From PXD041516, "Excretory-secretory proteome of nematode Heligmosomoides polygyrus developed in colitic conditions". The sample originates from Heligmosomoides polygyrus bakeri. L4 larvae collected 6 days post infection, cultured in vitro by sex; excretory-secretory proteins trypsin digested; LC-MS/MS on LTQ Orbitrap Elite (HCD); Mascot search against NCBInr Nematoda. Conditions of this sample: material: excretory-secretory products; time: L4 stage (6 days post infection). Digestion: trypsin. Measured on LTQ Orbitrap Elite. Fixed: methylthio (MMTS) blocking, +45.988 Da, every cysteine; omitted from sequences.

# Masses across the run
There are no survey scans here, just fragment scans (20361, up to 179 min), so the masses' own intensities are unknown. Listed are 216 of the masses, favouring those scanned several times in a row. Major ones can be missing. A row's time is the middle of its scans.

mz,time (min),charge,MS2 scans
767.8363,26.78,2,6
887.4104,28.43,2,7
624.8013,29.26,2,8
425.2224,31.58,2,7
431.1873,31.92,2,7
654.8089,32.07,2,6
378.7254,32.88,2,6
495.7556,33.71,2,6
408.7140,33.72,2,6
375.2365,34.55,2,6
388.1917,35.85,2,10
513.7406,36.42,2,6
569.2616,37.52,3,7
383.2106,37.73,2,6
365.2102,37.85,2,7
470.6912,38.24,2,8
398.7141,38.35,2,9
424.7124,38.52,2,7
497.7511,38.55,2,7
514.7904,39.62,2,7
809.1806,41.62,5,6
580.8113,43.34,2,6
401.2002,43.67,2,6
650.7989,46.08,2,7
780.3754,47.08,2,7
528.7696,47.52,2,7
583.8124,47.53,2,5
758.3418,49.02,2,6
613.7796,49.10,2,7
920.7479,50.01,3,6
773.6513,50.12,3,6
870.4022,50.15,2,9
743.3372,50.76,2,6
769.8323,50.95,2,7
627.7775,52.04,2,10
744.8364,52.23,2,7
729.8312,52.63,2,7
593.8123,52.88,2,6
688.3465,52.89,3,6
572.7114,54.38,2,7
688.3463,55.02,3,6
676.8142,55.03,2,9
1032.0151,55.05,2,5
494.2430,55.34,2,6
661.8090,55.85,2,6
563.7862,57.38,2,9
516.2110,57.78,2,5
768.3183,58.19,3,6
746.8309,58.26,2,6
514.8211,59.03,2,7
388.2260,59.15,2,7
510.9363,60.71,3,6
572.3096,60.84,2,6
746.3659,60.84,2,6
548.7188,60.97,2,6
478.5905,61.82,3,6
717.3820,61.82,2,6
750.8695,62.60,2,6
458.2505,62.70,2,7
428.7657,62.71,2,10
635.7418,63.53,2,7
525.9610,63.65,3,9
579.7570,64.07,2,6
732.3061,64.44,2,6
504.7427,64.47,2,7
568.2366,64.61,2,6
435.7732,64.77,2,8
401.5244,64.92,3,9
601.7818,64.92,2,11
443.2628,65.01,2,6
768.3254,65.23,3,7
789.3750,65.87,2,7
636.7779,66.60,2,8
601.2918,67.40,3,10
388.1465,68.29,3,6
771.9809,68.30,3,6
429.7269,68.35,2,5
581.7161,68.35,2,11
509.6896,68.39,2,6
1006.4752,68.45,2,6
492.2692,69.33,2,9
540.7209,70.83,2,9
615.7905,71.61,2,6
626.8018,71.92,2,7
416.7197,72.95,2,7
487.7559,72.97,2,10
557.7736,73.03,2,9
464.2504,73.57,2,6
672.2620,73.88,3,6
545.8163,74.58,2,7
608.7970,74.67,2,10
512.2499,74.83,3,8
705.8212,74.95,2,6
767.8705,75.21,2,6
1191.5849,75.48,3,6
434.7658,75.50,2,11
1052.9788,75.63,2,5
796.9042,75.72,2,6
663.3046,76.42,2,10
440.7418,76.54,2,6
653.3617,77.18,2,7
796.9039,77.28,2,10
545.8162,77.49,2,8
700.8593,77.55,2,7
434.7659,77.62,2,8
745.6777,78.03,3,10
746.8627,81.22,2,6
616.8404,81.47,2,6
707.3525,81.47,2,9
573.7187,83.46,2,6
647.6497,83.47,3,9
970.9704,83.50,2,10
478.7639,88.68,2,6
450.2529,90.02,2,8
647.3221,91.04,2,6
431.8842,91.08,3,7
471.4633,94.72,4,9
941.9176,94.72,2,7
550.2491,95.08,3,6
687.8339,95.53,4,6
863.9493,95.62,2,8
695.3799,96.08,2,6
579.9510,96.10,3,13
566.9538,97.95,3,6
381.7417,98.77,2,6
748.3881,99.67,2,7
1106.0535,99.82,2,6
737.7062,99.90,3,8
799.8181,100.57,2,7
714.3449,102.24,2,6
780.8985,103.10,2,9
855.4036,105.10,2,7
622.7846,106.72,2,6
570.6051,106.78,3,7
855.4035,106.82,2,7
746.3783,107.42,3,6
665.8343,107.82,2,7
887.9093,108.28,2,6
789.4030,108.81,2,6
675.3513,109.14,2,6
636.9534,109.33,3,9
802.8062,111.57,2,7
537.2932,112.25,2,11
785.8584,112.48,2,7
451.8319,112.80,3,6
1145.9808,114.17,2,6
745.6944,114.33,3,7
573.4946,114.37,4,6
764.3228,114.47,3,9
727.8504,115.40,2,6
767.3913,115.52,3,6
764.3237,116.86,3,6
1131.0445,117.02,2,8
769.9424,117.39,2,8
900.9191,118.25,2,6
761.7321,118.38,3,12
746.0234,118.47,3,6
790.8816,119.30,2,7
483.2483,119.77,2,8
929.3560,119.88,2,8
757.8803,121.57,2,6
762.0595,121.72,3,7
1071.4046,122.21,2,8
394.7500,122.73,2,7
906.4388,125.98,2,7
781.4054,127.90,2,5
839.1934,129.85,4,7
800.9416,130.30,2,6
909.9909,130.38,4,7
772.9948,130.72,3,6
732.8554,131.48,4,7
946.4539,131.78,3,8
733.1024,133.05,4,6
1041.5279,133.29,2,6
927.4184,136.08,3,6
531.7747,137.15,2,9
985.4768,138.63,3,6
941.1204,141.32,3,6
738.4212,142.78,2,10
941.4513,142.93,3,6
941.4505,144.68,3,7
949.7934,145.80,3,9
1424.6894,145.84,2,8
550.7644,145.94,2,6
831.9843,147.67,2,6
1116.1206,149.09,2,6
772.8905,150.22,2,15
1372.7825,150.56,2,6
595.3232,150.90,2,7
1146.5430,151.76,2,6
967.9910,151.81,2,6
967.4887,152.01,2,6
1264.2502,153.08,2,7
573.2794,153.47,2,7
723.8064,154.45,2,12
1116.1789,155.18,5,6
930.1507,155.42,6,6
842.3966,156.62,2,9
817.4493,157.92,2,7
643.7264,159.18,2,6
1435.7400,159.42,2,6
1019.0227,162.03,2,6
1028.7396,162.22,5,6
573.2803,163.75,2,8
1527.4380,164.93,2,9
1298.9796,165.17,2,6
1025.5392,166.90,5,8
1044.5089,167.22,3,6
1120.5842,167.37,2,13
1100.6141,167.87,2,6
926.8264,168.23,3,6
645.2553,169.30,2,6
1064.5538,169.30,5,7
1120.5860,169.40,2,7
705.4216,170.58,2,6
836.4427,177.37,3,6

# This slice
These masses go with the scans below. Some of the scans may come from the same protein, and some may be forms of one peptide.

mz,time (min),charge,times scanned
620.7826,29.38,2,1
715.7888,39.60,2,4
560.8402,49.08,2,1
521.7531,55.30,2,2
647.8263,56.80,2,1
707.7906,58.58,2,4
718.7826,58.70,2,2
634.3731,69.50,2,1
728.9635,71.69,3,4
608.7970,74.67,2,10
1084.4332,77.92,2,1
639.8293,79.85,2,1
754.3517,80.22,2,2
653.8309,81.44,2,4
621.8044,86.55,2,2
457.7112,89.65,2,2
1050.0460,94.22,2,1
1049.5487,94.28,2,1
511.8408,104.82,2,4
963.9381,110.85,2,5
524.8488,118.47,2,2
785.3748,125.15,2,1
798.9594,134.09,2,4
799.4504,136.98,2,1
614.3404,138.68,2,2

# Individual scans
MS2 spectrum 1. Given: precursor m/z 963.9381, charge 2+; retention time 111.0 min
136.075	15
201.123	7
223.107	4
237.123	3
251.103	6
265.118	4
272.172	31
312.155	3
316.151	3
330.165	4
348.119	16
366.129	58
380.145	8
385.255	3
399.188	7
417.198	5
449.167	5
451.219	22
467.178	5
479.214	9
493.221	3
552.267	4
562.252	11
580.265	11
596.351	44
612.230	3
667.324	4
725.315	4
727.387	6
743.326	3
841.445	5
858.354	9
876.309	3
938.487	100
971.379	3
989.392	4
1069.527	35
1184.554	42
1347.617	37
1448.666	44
Ranking:
- YSDITYDMPNMPNIPR (confidence 0.99)
Protein: PHA domain (php-1, G3C8V5)
Ions assigned:
136.075,Imm-Y
223.107,a2+
237.123,int(TY-CO)
251.103,b2+
265.118,int(TY)
272.172,y2+
312.155,int(DIT-H2O)
316.151,int(SDI)
330.165,int(DIT)
348.119,b3-H2O+
366.129,b3+
380.145,int(TYD)
385.255,y3+
417.198,int(SDIT)
451.219,a4+
479.214,b4+
552.267,a5+
562.252,b5-H2O+
580.265,b5+
596.351,y5+
667.324,int(PNMPNI)
725.315,b6-H2O+
727.387,y6+
743.326,b6+
858.354,b7+
938.487,y8+
971.379,b8-H2O+
989.392,b8+
1069.527,y9+
1184.554,y10+
1347.617,y11+
1448.666,y12+

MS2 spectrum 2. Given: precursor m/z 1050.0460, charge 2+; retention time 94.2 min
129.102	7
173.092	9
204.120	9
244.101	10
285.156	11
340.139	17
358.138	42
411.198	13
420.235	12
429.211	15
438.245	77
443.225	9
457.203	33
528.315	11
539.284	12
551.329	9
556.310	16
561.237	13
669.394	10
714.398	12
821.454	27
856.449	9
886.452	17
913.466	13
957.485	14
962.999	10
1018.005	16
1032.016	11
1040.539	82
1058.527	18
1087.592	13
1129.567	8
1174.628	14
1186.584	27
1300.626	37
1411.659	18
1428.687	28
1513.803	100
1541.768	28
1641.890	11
Ranking:
- ENNVKPIESPSMSGGLLAVR at M+1 (confidence 0.65)
Protein: Glyco_trans_2-like domain-containing protein (HPBE_LOCUS19325, A0A183GB74), if the peptide is right
Ions assigned:
358.138,b3+
429.211,a4+
457.203,b4+
821.454,y16++
1040.539,precursor-H2O++
1087.592,y11+
1174.628,y12+
1513.803,y15+
1641.890,y16+

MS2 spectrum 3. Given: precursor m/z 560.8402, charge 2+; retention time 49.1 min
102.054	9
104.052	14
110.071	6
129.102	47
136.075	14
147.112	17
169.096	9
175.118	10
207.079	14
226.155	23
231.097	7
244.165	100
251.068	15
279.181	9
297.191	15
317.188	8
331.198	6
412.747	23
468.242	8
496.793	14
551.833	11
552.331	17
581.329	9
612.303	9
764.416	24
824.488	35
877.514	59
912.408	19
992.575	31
Ranking:
- KPAPAEAVLPK (confidence 0.99)
Protein: Transthyretin-like family protein (HPBE_LOCUS13621, A0A183FYB3)
Ions assigned:
102.054,Imm-E
129.102,y1-H2O+
147.112,y1+
169.096,int(PA)
226.155,b2+
244.165,y2+
279.181,b3-H2O+
297.191,b3+
412.747,y8++
468.242,int(PAEAV)
496.793,y10++
551.833,precursor-H2O++
552.331,precursor-NH3++
581.329,int(PAEAVL)
824.488,y8+
877.514,b9+
992.575,y10+

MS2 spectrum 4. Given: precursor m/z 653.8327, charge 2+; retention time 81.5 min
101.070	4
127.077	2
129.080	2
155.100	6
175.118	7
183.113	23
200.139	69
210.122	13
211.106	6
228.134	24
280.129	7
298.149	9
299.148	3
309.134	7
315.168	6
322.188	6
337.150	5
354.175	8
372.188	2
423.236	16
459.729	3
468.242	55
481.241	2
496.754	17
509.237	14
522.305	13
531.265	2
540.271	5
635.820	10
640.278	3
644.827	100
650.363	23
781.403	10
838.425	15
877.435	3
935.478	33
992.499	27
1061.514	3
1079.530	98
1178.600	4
Ranking:
- QVSGPGMQVTFR (confidence 0.99)
Protein: SCP domain-containing protein (HPBE_LOCUS4591, A0A3P7XU79)
Ions assigned:
101.070,a1+
175.118,y1+
200.139,a2+
210.122,b2-H2O+
211.106,b2-NH3+
228.134,b2+
315.168,b3+
322.188,y2+
354.175,b4-H2O+
372.188,b4+
423.236,y3+
459.729,y8-NH3++
468.242,y8++
496.754,y9++
509.237,b6-NH3+
522.305,y4+
531.265,y10-H2O++
540.271,y10++
640.278,b7-NH3+
644.827,precursor-H2O++
650.363,y5+
781.403,y6+
838.425,y7+
935.478,y8+
992.499,y9+
1061.514,y10-H2O+
1079.530,y10+
1178.600,y11+

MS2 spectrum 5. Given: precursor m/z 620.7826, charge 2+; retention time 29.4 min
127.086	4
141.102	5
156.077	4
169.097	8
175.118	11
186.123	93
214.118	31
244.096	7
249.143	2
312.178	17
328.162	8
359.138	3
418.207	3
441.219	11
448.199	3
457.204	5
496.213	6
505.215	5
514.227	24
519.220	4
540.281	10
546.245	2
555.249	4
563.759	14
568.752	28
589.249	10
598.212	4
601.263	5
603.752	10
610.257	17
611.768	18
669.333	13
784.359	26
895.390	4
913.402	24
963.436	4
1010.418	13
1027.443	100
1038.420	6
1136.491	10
Ranking:
- NVNEDEVQ[Deamidated]HR (confidence 0.99)
Protein: PHA domain (php-1, G3C8V5)
Ions assigned:
175.118,y1+
186.123,a2+
214.118,b2+
312.178,y2+
328.162,b3+
441.219,y3+
448.199,y7-H2O++
457.204,b4+
505.215,y8-H2O++
514.227,y8++
555.249,y9-NH3++
563.759,y9++
669.333,y5+
784.359,y6+
895.390,y7-H2O+
913.402,y7+
1010.418,y8-NH3+
1027.443,y8+

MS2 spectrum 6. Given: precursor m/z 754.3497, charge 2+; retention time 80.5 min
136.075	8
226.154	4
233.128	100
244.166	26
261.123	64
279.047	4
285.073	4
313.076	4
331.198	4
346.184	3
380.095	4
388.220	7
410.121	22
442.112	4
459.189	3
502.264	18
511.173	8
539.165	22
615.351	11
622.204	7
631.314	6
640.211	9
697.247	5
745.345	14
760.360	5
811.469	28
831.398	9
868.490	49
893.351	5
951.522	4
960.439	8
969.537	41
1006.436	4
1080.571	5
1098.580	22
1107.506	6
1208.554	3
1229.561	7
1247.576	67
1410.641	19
Ranking:
- PYCETGPVINGSPK (confidence 0.99)
Protein: PHA domain (php-1, G3C8V5)
Ions assigned:
136.075,Imm-Y
226.154,y2-H2O+
233.128,a2+
244.166,y2+
261.123,b2+
279.047,int(CE)
331.198,y3+
380.095,int(CET)
388.220,y4+
410.121,b3+
442.112,int(YCE)
502.264,y5+
511.173,a4+
539.165,b4+
615.351,y6+
622.204,b5-H2O+
640.211,b5+
745.345,precursor-H2O++
811.469,y8+
868.490,y9+
893.351,b8+
951.522,y10-H2O+
969.537,y10+
1006.436,b9+
1080.571,y11-H2O+
1098.580,y11+
1229.561,y12-H2O+
1247.576,y12+
1410.641,y13+

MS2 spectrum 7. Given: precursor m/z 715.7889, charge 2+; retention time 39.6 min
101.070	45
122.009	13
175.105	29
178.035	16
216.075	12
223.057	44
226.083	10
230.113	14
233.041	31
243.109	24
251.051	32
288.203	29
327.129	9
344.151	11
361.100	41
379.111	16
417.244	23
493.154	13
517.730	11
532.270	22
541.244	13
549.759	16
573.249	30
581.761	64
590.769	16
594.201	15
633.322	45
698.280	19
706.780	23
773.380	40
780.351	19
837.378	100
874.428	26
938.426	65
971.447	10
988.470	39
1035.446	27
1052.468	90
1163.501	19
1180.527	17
Ranking:
- CTQNTGM[Oxidation]TDELR (confidence 0.99)
Protein: SCP domain-containing protein (HPBE_LOCUS4590, A0A3P8APZ8)
Ions assigned:
101.070,Imm-Q
122.009,a1+
223.057,a2+
230.113,int(TQ)
233.041,b2-H2O+
243.109,int(QN)
251.051,b2+
288.203,y2+
361.100,b3-H2O+
379.111,b3+
417.244,y3+
493.154,b4+
517.730,y9-H2O++
532.270,y4+
581.761,y10-H2O++
590.769,y10++
594.201,b5+
633.322,y5+
706.780,precursor-H2O++
773.380,y7-CH4SO+
780.351,y6+
837.378,y7+
874.428,y8-CH4SO+
938.426,y8+
988.470,y9-CH4SO+
1035.446,y9-NH3+
1052.468,y9+
1163.501,y10-NH3+
1180.527,y10+

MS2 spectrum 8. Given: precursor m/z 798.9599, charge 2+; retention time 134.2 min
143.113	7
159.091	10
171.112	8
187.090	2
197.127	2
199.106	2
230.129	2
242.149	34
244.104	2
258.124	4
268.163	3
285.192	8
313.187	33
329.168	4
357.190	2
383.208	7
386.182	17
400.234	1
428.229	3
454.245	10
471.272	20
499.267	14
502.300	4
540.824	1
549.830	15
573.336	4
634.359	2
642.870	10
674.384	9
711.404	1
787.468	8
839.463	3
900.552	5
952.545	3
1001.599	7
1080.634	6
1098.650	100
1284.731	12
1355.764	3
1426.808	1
Ranking:
- GIAAWPTLLTANQLK (confidence 0.99)
Protein: SCP domain-containing protein (HPBE_LOCUS4590, A0A3P8APZ8)
Ions assigned:
159.091,Imm-W
171.112,b2+
199.106,int(PT)
230.129,int(AW-CO)
242.149,b3+
258.124,int(AW)
285.192,a4+
313.187,b4+
471.272,a5+
499.267,b5+
502.300,y4+
540.824,y10-H2O++
549.830,y10++
573.336,y5+
634.359,y11-NH3++
642.870,y11++
674.384,y6+
787.468,y7+
900.552,y8+
1001.599,y9+
1080.634,y10-H2O+
1098.650,y10+
1284.731,y11+
1355.764,y12+
1426.808,y13+

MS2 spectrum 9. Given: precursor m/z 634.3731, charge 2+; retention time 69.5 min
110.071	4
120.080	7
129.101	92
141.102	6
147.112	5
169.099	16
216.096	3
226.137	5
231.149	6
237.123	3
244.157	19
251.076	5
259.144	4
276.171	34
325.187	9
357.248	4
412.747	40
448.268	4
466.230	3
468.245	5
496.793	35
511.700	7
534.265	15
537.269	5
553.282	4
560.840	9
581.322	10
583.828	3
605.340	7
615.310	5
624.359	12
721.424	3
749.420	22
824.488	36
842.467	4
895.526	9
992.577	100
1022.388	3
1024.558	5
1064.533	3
Relative to scan 3, this peptide measures about 147.07 Da heavier. The peaks in common include that scan's y1+, y8+, y8++, y10+ and y10++.
Ranking:
- FKPAPAEAVLPK (confidence 0.99)
Protein: Transthyretin-like family protein (HPBE_LOCUS13621, A0A183FYB3)
Ions assigned:
120.080,Imm-F
129.101,y1-H2O+
141.102,int(PA-CO)
147.112,y1+
169.099,int(PA)
259.144,b2-NH3+
276.171,b2+
357.248,y3+
412.747,y8++
448.268,y9++
466.230,int(PAPAE)
468.245,int(PAEAV)
496.793,y10++
537.269,int(PAPAEA)
560.840,y11++
824.488,y8+
895.526,y9+
992.577,y10+

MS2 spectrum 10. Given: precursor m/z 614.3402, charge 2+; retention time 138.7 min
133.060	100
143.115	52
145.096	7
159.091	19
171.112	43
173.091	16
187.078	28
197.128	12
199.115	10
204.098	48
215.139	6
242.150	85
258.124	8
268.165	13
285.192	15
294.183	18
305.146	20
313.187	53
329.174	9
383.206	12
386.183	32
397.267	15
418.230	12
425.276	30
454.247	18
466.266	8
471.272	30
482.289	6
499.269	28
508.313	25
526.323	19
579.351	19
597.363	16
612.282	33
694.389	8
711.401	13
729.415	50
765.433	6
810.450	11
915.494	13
Compared with scan 8, the neutral mass is about 369.24 Da lighter. Shared peaks include scan 8's b2+, b3+, b4+ and b5+. Shifted by that mass: that scan's y4+ to 133.060 (y1+ here), y5+ to 204.098 (y2+ here), y6+ to 305.146 (y3+ here), y7+ to 418.230 (y4+ here), y10+ to 729.415 (y7+ here).
Ranking:
- GIAAWPTLLTAN (confidence 0.99)
Protein: SCP domain-containing protein (HPBE_LOCUS4590, A0A3P8APZ8)
Ions assigned:
133.060,y1+
143.115,a2+
145.096,int(TA-CO)
159.091,Imm-W
171.112,b2+
173.091,int(TA)
197.128,int(TL-H2O)
204.098,y2+
215.139,int(TL)
242.150,b3+
258.124,int(AW)
285.192,a4+
305.146,y3+
313.187,b4+
418.230,y4+
425.276,int(PTLL)
471.272,a5+
499.269,b5+
526.323,int(PTLLT)
597.363,int(PTLLTA)
711.401,y7-H2O+
729.415,y7+
810.450,b8+
915.494,y8+

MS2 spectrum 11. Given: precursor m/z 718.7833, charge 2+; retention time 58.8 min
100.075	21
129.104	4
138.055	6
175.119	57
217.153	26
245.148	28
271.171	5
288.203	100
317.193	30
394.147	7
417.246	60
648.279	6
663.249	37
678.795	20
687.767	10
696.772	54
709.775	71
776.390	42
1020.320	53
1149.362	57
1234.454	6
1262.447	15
Ranking: unassigned

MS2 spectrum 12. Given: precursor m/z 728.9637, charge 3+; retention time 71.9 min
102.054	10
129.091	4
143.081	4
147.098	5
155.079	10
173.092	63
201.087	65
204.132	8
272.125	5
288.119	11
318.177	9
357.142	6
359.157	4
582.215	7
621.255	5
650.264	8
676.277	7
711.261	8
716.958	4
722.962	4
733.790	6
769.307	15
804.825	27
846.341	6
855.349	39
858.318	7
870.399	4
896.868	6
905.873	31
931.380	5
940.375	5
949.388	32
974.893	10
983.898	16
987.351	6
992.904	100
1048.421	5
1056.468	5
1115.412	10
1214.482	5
Ranking:
- AESSTTAADHVQEFECDNGK (confidence 0.99)
Protein: PHA domain (php-1, G3C8V5)
Ions assigned:
102.054,Imm-E
143.081,int(AA)
173.092,a2+
201.087,b2+
204.132,y2+
288.119,b3+
318.177,y3+
357.142,b4-H2O+
359.157,int(TAAD)
676.277,y11++
722.962,precursor-H2O+++
733.790,y12++
769.307,y13++
804.825,y14++
846.341,y15-H2O++
855.349,y15++
858.318,y7+
896.868,y16-H2O++
905.873,y16++
940.375,y17-H2O++
949.388,y17++
983.898,y18-H2O++
987.351,y8+
992.904,y18++
1048.421,y19-H2O++
1115.412,y9+
1214.482,y10+

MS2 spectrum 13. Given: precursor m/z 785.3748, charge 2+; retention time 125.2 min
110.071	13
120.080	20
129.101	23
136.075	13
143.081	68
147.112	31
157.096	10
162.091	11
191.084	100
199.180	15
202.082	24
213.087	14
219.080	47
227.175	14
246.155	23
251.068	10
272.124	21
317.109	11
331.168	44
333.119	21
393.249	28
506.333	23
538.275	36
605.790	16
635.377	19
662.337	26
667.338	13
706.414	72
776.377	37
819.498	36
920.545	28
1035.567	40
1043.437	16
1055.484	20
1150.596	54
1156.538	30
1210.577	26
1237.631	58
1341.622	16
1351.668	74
Ranking:
- SMNSDDTIAELFVK (confidence 0.99)
Protein: Transthyretin-like family protein (HPBE_LOCUS13621, A0A183FYB3)
Ions assigned:
120.080,Imm-F
129.101,y1-H2O+
147.112,y1+
191.084,a2+
202.082,int(NS)
219.080,b2+
317.109,int(NSD)
333.119,b3+
393.249,y3+
506.333,y4+
635.377,y5+
667.338,y12-H2O++
706.414,y6+
776.377,precursor-H2O++
819.498,y7+
920.545,y8+
1035.567,y9+
1150.596,y10+
1237.631,y11+
1351.668,y12+

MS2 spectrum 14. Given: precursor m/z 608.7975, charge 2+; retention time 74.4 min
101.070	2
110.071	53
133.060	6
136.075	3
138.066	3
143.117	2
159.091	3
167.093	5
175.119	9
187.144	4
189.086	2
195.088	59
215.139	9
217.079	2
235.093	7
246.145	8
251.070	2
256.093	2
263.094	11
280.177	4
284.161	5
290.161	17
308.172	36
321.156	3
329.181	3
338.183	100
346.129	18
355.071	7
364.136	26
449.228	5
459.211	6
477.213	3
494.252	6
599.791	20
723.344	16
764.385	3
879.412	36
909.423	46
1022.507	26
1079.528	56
Ranking:
- HGIWNGVDYR (confidence 0.99)
Protein: PHA domain (php-1, G3C8V5)
Ions assigned:
110.071,Imm-H
136.075,Imm-Y
159.091,Imm-W
167.093,a2+
175.119,y1+
195.088,b2+
280.177,a3+
290.161,b3-H2O+
308.172,b3+
321.156,y2-NH3+
338.183,y2+
494.252,b4+
599.791,precursor-H2O++
723.344,y6+
764.385,b7+
879.412,b8+
909.423,y7+
1022.507,y8+
1079.528,y9+

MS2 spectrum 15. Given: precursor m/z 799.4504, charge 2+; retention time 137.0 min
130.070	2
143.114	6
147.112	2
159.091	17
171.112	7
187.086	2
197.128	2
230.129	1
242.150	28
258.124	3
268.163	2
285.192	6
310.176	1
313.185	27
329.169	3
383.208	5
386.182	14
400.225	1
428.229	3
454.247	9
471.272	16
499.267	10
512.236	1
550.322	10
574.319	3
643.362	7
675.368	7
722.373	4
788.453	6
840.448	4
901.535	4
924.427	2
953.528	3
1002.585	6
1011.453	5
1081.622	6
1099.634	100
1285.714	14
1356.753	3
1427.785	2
Against scan 8, the neutral mass is about 0.98 Da heavier. The peaks in common include that scan's b2+, b3+, b4+ and b5+. Moved by the same mass: scan 8's y5+ to 574.319, y6+ to 675.368, y7+ to 788.453, y8+ to 901.535, y9+ to 1002.585.
Ranking:
- GIAAWPTLLTANQ[Deamidated]LK (confidence 0.50)
- GIAAWPTLLTAN[Deamidated]QLK (confidence 0.45)
These differ only in where the modification sits.
Protein: SCP domain-containing protein (HPBE_LOCUS4590, A0A3P8APZ8)
Ions assigned (first sequence):
147.112,y1+
159.091,Imm-W
171.112,b2+
230.129,int(AW-CO)
242.150,b3+
258.124,int(AW)
285.192,a4+
313.185,b4+
471.272,a5+
499.267,b5+
550.322,y10++
574.319,y5+
643.362,y11++
675.368,y6+
788.453,y7+
901.535,y8+
1002.585,y9+
1081.622,y10-H2O+
1099.634,y10+
1285.714,y11+
1356.753,y12+
1427.785,y13+

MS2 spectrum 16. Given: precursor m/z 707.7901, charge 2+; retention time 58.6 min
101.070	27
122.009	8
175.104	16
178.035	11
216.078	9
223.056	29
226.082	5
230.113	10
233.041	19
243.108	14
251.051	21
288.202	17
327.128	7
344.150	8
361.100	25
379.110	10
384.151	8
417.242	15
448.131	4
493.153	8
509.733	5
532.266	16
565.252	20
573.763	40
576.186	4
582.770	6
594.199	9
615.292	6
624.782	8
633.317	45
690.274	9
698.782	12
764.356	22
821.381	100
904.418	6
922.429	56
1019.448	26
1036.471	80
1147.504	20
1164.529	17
Compared with scan 7, the neutral mass is about 16.00 Da lighter. The peaks in common include scan 7's b2+, b3+, b4+, b5+, y2+, y3+ and y5+. Shifted by that mass: scan 7's y6+ to 764.356, y7+ to 821.381, y8+ to 922.429, y9+ to 1036.471, y10+ to 1164.529.
Ranking:
- CTQNTGMTDELR (confidence 0.99)
Protein: SCP domain-containing protein (HPBE_LOCUS4590, A0A3P8APZ8)
Ions assigned:
101.070,Imm-Q
122.009,a1+
223.056,a2+
230.113,int(TQ)
233.041,b2-H2O+
243.108,int(QN)
251.051,b2+
288.202,y2+
361.100,b3-H2O+
379.110,b3+
417.242,y3+
493.153,b4+
509.733,y9-H2O++
573.763,y10-H2O++
576.186,b5-H2O+
582.770,y10++
594.199,b5+
624.782,y11-NH3++
633.317,y5+
698.782,precursor-H2O++
764.356,y6+
821.381,y7+
904.418,y8-H2O+
922.429,y8+
1019.448,y9-NH3+
1036.471,y9+
1147.504,y10-NH3+
1164.529,y10+

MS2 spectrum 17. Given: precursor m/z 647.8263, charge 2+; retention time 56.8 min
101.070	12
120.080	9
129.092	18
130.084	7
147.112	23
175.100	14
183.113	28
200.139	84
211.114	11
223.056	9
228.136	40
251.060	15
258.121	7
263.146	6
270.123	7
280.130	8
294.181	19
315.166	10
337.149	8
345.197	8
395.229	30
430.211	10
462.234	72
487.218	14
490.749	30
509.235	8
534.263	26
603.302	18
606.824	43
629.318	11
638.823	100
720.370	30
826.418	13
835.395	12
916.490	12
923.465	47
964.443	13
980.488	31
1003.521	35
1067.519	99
Ranking:
- QVSGPGM[Oxidation]QVTFK (confidence 0.99)
Protein: SCP domain-containing protein (HPBE_LOCUS4590, A0A3P8APZ8)
Ions assigned:
101.070,a1+
120.080,Imm-F
147.112,y1+
200.139,a2+
228.136,b2+
294.181,y2+
315.166,b3+
395.229,y3+
462.234,y8++
490.749,y9++
509.235,b6-NH3+
534.263,y10++
638.823,precursor-H2O++
826.418,y7+
916.490,y9-CH4SO+
923.465,y8+
980.488,y9+
1003.521,y10-CH4SO+
1067.519,y10+

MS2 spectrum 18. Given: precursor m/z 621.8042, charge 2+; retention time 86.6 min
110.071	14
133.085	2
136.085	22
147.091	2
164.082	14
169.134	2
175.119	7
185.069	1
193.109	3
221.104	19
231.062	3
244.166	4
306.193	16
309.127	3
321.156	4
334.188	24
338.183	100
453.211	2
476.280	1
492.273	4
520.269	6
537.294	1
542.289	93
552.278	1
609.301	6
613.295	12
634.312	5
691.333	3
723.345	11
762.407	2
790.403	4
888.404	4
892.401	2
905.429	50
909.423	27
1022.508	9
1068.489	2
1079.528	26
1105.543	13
Against scan 14, the neutral mass is about 26.01 Da heavier. Recurring here: scan 14's y1+, y2+, y6+, y7+, y8+ and y9+. Moved by the same mass: scan 14's b2+ to 221.104, b3+ to 334.188, b4+ to 520.269, b7+ to 790.403, b8+ to 905.429.
Ranking:
- [Delta:H(2)C(2)]-HGIWNGVDYR (confidence 0.85)
Protein: PHA domain (php-1, G3C8V5)
Ions assigned:
110.071,Imm-H
136.085,a1+
164.082,b1+
175.119,y1+
193.109,a2+
221.104,b2+
306.193,a3+
321.156,y2-NH3+
334.188,b3+
338.183,y2+
453.211,y3+
492.273,a4+
520.269,b4+
552.278,y4+
609.301,y5+
613.295,precursor-NH3++
634.312,b5+
691.333,b6+
723.345,y6+
762.407,a7+
790.403,b7+
888.404,b8-NH3+
892.401,y7-NH3+
905.429,b8+
909.423,y7+
1022.508,y8+
1068.489,b9+
1079.528,y9+

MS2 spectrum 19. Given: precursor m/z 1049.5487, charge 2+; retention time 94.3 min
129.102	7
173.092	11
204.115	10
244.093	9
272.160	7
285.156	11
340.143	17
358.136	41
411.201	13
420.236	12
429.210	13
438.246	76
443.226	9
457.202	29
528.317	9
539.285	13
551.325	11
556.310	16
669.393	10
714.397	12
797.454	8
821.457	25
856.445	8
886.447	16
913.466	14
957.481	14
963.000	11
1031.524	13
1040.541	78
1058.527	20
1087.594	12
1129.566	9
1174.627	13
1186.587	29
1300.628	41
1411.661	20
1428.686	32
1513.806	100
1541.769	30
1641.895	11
Ranking:
- ENNVKPIESPSMSGGLLAVR (confidence 0.90)
Protein: Glyco_trans_2-like domain-containing protein (HPBE_LOCUS19325, A0A183GB74)
Ions assigned:
244.093,b2+
358.136,b3+
429.210,a4+
457.202,b4+
821.457,y16++
1040.541,precursor-H2O++
1087.594,y11+
1174.627,y12+
1513.806,y15+
1641.895,y16+

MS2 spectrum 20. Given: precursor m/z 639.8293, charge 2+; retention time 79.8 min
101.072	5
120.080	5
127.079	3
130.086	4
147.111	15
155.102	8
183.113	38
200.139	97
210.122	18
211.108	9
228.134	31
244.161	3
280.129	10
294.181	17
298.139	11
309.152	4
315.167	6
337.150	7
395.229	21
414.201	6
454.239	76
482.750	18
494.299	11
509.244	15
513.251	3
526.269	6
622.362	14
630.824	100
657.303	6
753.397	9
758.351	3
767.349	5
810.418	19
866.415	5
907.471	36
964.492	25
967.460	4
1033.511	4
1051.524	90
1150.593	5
Against scan 17, the neutral mass is about 15.99 Da lighter. Shared peaks include scan 17's b2+, b3+, y1+, y2+ and y3+. Shifted by that mass, divided by the ion's charge: scan 17's y7+ to 810.418, y8+ to 907.471, y8++ to 454.239, y9+ to 964.492, y9++ to 482.750.
Ranking:
- QVSGPGMQVTFK (confidence 0.99)
Protein: SCP domain-containing protein (HPBE_LOCUS4590, A0A3P8APZ8)
Ions assigned:
101.072,a1+
120.080,Imm-F
130.086,y1-NH3+
147.111,y1+
200.139,a2+
210.122,b2-H2O+
211.108,b2-NH3+
228.134,b2+
294.181,y2+
298.139,b3-NH3+
315.167,b3+
395.229,y3+
454.239,y8++
482.750,y9++
494.299,y4+
513.251,int(PGMQV)
622.362,y5+
630.824,precursor-H2O++
657.303,b7+
753.397,y6+
767.349,b8-H2O+
810.418,y7+
866.415,b9-H2O+
907.471,y8+
964.492,y9+
967.460,b10-H2O+
1033.511,y10-H2O+
1051.524,y10+
1150.593,y11+

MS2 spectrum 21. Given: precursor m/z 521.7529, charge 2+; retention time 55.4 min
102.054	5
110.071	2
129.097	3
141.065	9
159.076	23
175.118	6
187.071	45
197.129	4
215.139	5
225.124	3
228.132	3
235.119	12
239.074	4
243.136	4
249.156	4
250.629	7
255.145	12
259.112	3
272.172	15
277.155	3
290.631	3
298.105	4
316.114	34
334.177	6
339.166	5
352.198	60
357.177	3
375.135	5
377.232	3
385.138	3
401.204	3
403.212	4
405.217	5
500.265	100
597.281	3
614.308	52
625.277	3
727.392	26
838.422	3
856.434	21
Ranking:
- GEELNPMPR (confidence 0.99)
Protein: PHA domain (php-1, G3C8V5)
Ions assigned:
102.054,Imm-E
159.076,a2+
175.118,y1+
187.071,b2+
215.139,int(EL-CO)
225.124,int(EL-H2O)
228.132,int(LN)
243.136,int(EL)
255.145,y2-NH3+
272.172,y2+
298.105,b3-H2O+
316.114,b3+
339.166,int(ELN-H2O)
357.177,int(ELN)
403.212,y3+
500.265,y4+
597.281,y5-NH3+
614.308,y5+
727.392,y6+
838.422,y7-H2O+
856.434,y7+

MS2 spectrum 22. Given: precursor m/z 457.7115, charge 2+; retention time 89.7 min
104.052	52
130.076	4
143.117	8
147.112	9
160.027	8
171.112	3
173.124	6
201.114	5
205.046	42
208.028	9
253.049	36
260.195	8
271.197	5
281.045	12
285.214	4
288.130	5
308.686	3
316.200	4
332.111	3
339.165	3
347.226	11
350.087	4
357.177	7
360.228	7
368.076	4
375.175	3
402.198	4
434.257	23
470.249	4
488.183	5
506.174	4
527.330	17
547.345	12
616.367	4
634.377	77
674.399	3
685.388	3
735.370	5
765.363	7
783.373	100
Ranking:
- MCSLSSLK (confidence 0.80)
- MCSISSLK (confidence 0.20)
These differ only by I and L, which have the same mass.
Protein: PHA domain (php-1, G3C8V5)
Ions assigned (first sequence):
104.052,Imm-M
147.112,y1+
253.049,a2+
260.195,y2+
281.045,b2+
308.686,y6-H2O++
347.226,y3+
368.076,b3+
434.257,y4+
547.345,y5+
616.367,y6-H2O+
634.377,y6+
765.363,y7-H2O+
783.373,y7+

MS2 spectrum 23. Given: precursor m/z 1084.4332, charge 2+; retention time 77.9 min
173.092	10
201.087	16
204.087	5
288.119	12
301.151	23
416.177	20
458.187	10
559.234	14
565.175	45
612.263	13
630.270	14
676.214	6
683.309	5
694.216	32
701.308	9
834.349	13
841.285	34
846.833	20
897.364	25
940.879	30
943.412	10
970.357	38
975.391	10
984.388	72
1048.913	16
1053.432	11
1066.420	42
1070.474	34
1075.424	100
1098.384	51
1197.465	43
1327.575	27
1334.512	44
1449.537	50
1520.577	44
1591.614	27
Against scan 12, the neutral mass is about 17.02 Da lighter. Recurring here: that scan's b2+ and b3+. Shifted by that mass, divided by the ion's charge: that scan's y7+ to 841.285, y9+ to 1098.384, y10+ to 1197.465, y15++ to 846.833, y16++ to 897.364.
Ranking:
- AESSTTAADHVQEFECDN[Ammonia-loss]GK (confidence 0.75)
Protein: PHA domain (php-1, G3C8V5), if the peptide is right
Ions assigned:
173.092,a2+
201.087,b2+
288.119,b3+
301.151,y3+
416.177,y4+
458.187,b5-H2O+
559.234,b6-H2O+
565.175,y5+
630.270,b7-H2O+
694.216,y6+
701.308,b8-H2O+
834.349,b9+
841.285,y7+
846.833,y15++
897.364,y16++
940.879,y17++
975.391,y18-H2O++
984.388,y18++
1048.913,y19++
1070.474,b11+
1075.424,precursor-H2O++
1098.384,y9+
1197.465,y10+
1327.575,b13+
1334.512,y11+
1449.537,y12+
1520.577,y13+
1591.614,y14+

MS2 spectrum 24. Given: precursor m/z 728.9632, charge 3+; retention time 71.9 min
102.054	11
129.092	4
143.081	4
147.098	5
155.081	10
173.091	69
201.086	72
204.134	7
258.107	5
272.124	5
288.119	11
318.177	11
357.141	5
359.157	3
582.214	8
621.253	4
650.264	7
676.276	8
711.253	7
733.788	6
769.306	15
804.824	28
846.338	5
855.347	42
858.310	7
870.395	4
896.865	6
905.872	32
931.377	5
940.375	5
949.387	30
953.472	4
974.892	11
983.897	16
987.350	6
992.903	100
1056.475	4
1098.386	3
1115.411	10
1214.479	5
Same precursor as scan 12 and at about the same time. Recurring here: scan 12's y11++, y12++, y13++, y14++, y15++, y16++, y17++ and y18++.
Ranking:
- AESSTTAADHVQEFECDNGK (confidence 0.99)
Protein: PHA domain (php-1, G3C8V5)
Ions assigned:
102.054,Imm-E
143.081,int(AA)
173.091,a2+
201.086,b2+
204.134,y2+
258.107,int(QE)
288.119,b3+
318.177,y3+
357.141,b4-H2O+
359.157,int(TAAD)
676.276,y11++
733.788,y12++
769.306,y13++
804.824,y14++
846.338,y15-H2O++
855.347,y15++
858.310,y7+
896.865,y16-H2O++
905.872,y16++
940.375,y17-H2O++
949.387,y17++
983.897,y18-H2O++
987.350,y8+
992.903,y18++
1098.386,y9-NH3+
1115.411,y9+
1214.479,y10+

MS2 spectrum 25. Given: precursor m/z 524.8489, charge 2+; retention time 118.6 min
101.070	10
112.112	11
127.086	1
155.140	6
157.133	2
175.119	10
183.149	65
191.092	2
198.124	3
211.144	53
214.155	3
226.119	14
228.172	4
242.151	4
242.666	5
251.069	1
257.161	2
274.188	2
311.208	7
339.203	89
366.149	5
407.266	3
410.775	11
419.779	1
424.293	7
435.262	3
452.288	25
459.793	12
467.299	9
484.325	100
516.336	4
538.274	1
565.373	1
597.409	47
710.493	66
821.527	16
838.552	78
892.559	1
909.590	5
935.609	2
Ranking:
- [Delta:H(2)C(2)]-LAQLIPIVR (confidence 0.85)
Protein: PHA domain (php-1, G3C8V5)
Ions assigned:
101.070,Imm-Q
112.112,a1+
175.119,y1+
183.149,a2+
211.144,b2+
214.155,int(QL-CO)
242.151,int(QL)
242.666,y4++
257.161,y2-NH3+
274.188,y2+
311.208,a3+
339.203,b3+
419.779,y7++
424.293,a4+
435.262,b4-NH3+
452.288,b4+
467.299,y4-NH3+
484.325,y4+
516.336,precursor-NH3++
565.373,b5+
597.409,y5+
710.493,y6+
821.527,y7-NH3+
838.552,y7+
892.559,y8-NH3+
909.590,y8+

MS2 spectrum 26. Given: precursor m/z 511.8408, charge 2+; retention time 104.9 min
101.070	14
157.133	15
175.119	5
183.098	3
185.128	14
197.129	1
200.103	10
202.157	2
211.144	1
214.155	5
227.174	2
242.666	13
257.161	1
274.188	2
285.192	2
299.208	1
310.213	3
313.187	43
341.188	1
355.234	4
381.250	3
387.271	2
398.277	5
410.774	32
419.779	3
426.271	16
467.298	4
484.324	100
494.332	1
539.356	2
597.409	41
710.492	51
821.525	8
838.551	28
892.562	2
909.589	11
Compared with scan 25, the neutral mass is about 26.02 Da lighter. The peaks in common include scan 25's y2+, y4+, y4++, y5+, y6+, y7+, y7++ and y8+. Moved by the same mass: scan 25's b2+ to 185.128, b3+ to 313.187, b4+ to 426.271, b5+ to 539.356.
Ranking:
- LAQLIPIVR (confidence 0.99)
Protein: PHA domain (php-1, G3C8V5)
Ions assigned:
101.070,Imm-Q
157.133,a2+
175.119,y1+
185.128,b2+
200.103,int(AQ)
211.144,int(IP)
227.174,int(LI)
242.666,y4++
257.161,y2-NH3+
274.188,y2+
285.192,a3+
299.208,y5++
310.213,int(PIV)
313.187,b3+
355.234,int(QLI)
387.271,y3+
398.277,a4+
419.779,y7++
426.271,b4+
467.298,y4-NH3+
484.324,y4+
539.356,b5+
597.409,y5+
710.492,y6+
821.525,y7-NH3+
838.551,y7+
892.562,y8-NH3+
909.589,y8+

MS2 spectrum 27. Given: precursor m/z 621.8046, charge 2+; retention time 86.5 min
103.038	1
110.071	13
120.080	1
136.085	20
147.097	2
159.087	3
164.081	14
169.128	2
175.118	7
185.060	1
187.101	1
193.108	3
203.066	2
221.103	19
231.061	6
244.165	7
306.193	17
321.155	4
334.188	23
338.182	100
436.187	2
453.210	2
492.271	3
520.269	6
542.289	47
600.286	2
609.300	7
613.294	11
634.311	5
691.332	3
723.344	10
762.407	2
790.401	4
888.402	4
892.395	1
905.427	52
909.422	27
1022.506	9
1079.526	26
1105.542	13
The same precursor as scan 18 and at about the same time. The peaks in common include that scan's y1+, y2+, y3+, y5+, y6+, y7+, y8+ and y9+.
Ranking:
- [Delta:H(2)C(2)]-HGIWNGVDYR (confidence 0.85)
Protein: PHA domain (php-1, G3C8V5)
Ions assigned:
110.071,Imm-H
136.085,a1+
164.081,b1+
175.118,y1+
193.108,a2+
221.103,b2+
306.193,a3+
321.155,y2-NH3+
334.188,b3+
338.182,y2+
436.187,y3-NH3+
453.210,y3+
492.271,a4+
520.269,b4+
609.300,y5+
613.294,precursor-NH3++
634.311,b5+
691.332,b6+
723.344,y6+
762.407,a7+
790.401,b7+
888.402,b8-NH3+
892.395,y7-NH3+
905.427,b8+
909.422,y7+
1022.506,y8+
1079.526,y9+

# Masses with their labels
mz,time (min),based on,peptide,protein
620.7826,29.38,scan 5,NVNEDEVQ[Deamidated]HR,php-1
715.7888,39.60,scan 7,CTQNTGM[Oxidation]TDELR,SCP domain-containing protein (A0A3P8APZ8)
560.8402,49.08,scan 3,KPAPAEAVLPK,Transthyretin-like family protein (A0A183FYB3)
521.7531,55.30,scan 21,GEELNPMPR,php-1
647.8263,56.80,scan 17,QVSGPGM[Oxidation]QVTFK,SCP domain-containing protein (A0A3P8APZ8)
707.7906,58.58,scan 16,CTQNTGMTDELR,SCP domain-containing protein (A0A3P8APZ8)
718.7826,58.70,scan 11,unknown,-
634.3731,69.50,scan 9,FKPAPAEAVLPK,Transthyretin-like family protein (A0A183FYB3)
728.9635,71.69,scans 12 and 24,AESSTTAADHVQEFECDNGK,php-1
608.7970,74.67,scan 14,HGIWNGVDYR,php-1
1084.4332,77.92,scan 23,AESSTTAADHVQEFECDN[Ammonia-loss]GK (uncertain),"php-1, if the peptide is right"
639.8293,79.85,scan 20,QVSGPGMQVTFK,SCP domain-containing protein (A0A3P8APZ8)
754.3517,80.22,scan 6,PYCETGPVINGSPK,php-1
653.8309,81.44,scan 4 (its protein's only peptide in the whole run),QVSGPGMQVTFR,SCP domain-containing protein (A0A3P7XU79) (rests on one peptide)
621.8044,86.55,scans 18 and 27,[Delta:H(2)C(2)]-HGIWNGVDYR,php-1
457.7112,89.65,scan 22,MCSLSSLK (I or L uncertain),php-1
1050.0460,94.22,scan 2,ENNVKPIESPSMSGGLLAVR at M+1 (uncertain),"Glyco_trans_2-like domain-containing protein (A0A183GB74), if the peptide is right"
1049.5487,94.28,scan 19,ENNVKPIESPSMSGGLLAVR,Glyco_trans_2-like domain-containing protein (A0A183GB74)
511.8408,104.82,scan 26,LAQLIPIVR,php-1
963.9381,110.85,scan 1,YSDITYDMPNMPNIPR,php-1
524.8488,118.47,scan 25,[Delta:H(2)C(2)]-LAQLIPIVR,php-1
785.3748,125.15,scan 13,SMNSDDTIAELFVK,Transthyretin-like family protein (A0A183FYB3)
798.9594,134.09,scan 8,GIAAWPTLLTANQLK,SCP domain-containing protein (A0A3P8APZ8)
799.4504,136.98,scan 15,GIAAWPTLLTANQ[Deamidated]LK (site uncertain),SCP domain-containing protein (A0A3P8APZ8)
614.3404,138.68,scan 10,GIAAWPTLLTAN,SCP domain-containing protein (A0A3P8APZ8)

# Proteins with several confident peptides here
- Scans 1, 5, 6, 12, 14, 18, 21, 22, 24, 25, 26 and 27: 8 peptides of PHA domain (php-1, G3C8V5). These scans cover residues 101-116, 120-129, 136-149, 167-174, 188-215 and 224-243 of its 252 residues. Scan 23 may belong here too.
- Scans 3, 9 and 13: 3 peptides of Transthyretin-like family protein (HPBE_LOCUS13621, A0A183FYB3). These scans cover residues 53-66 and 119-130 of its 130 residues.
- Scans 7, 8, 10, 15, 16, 17 and 20: 4 peptides of SCP domain-containing protein (HPBE_LOCUS4590, A0A3P8APZ8). These scans cover residues 106-120, 221-232 and 323-334 of its 410 residues.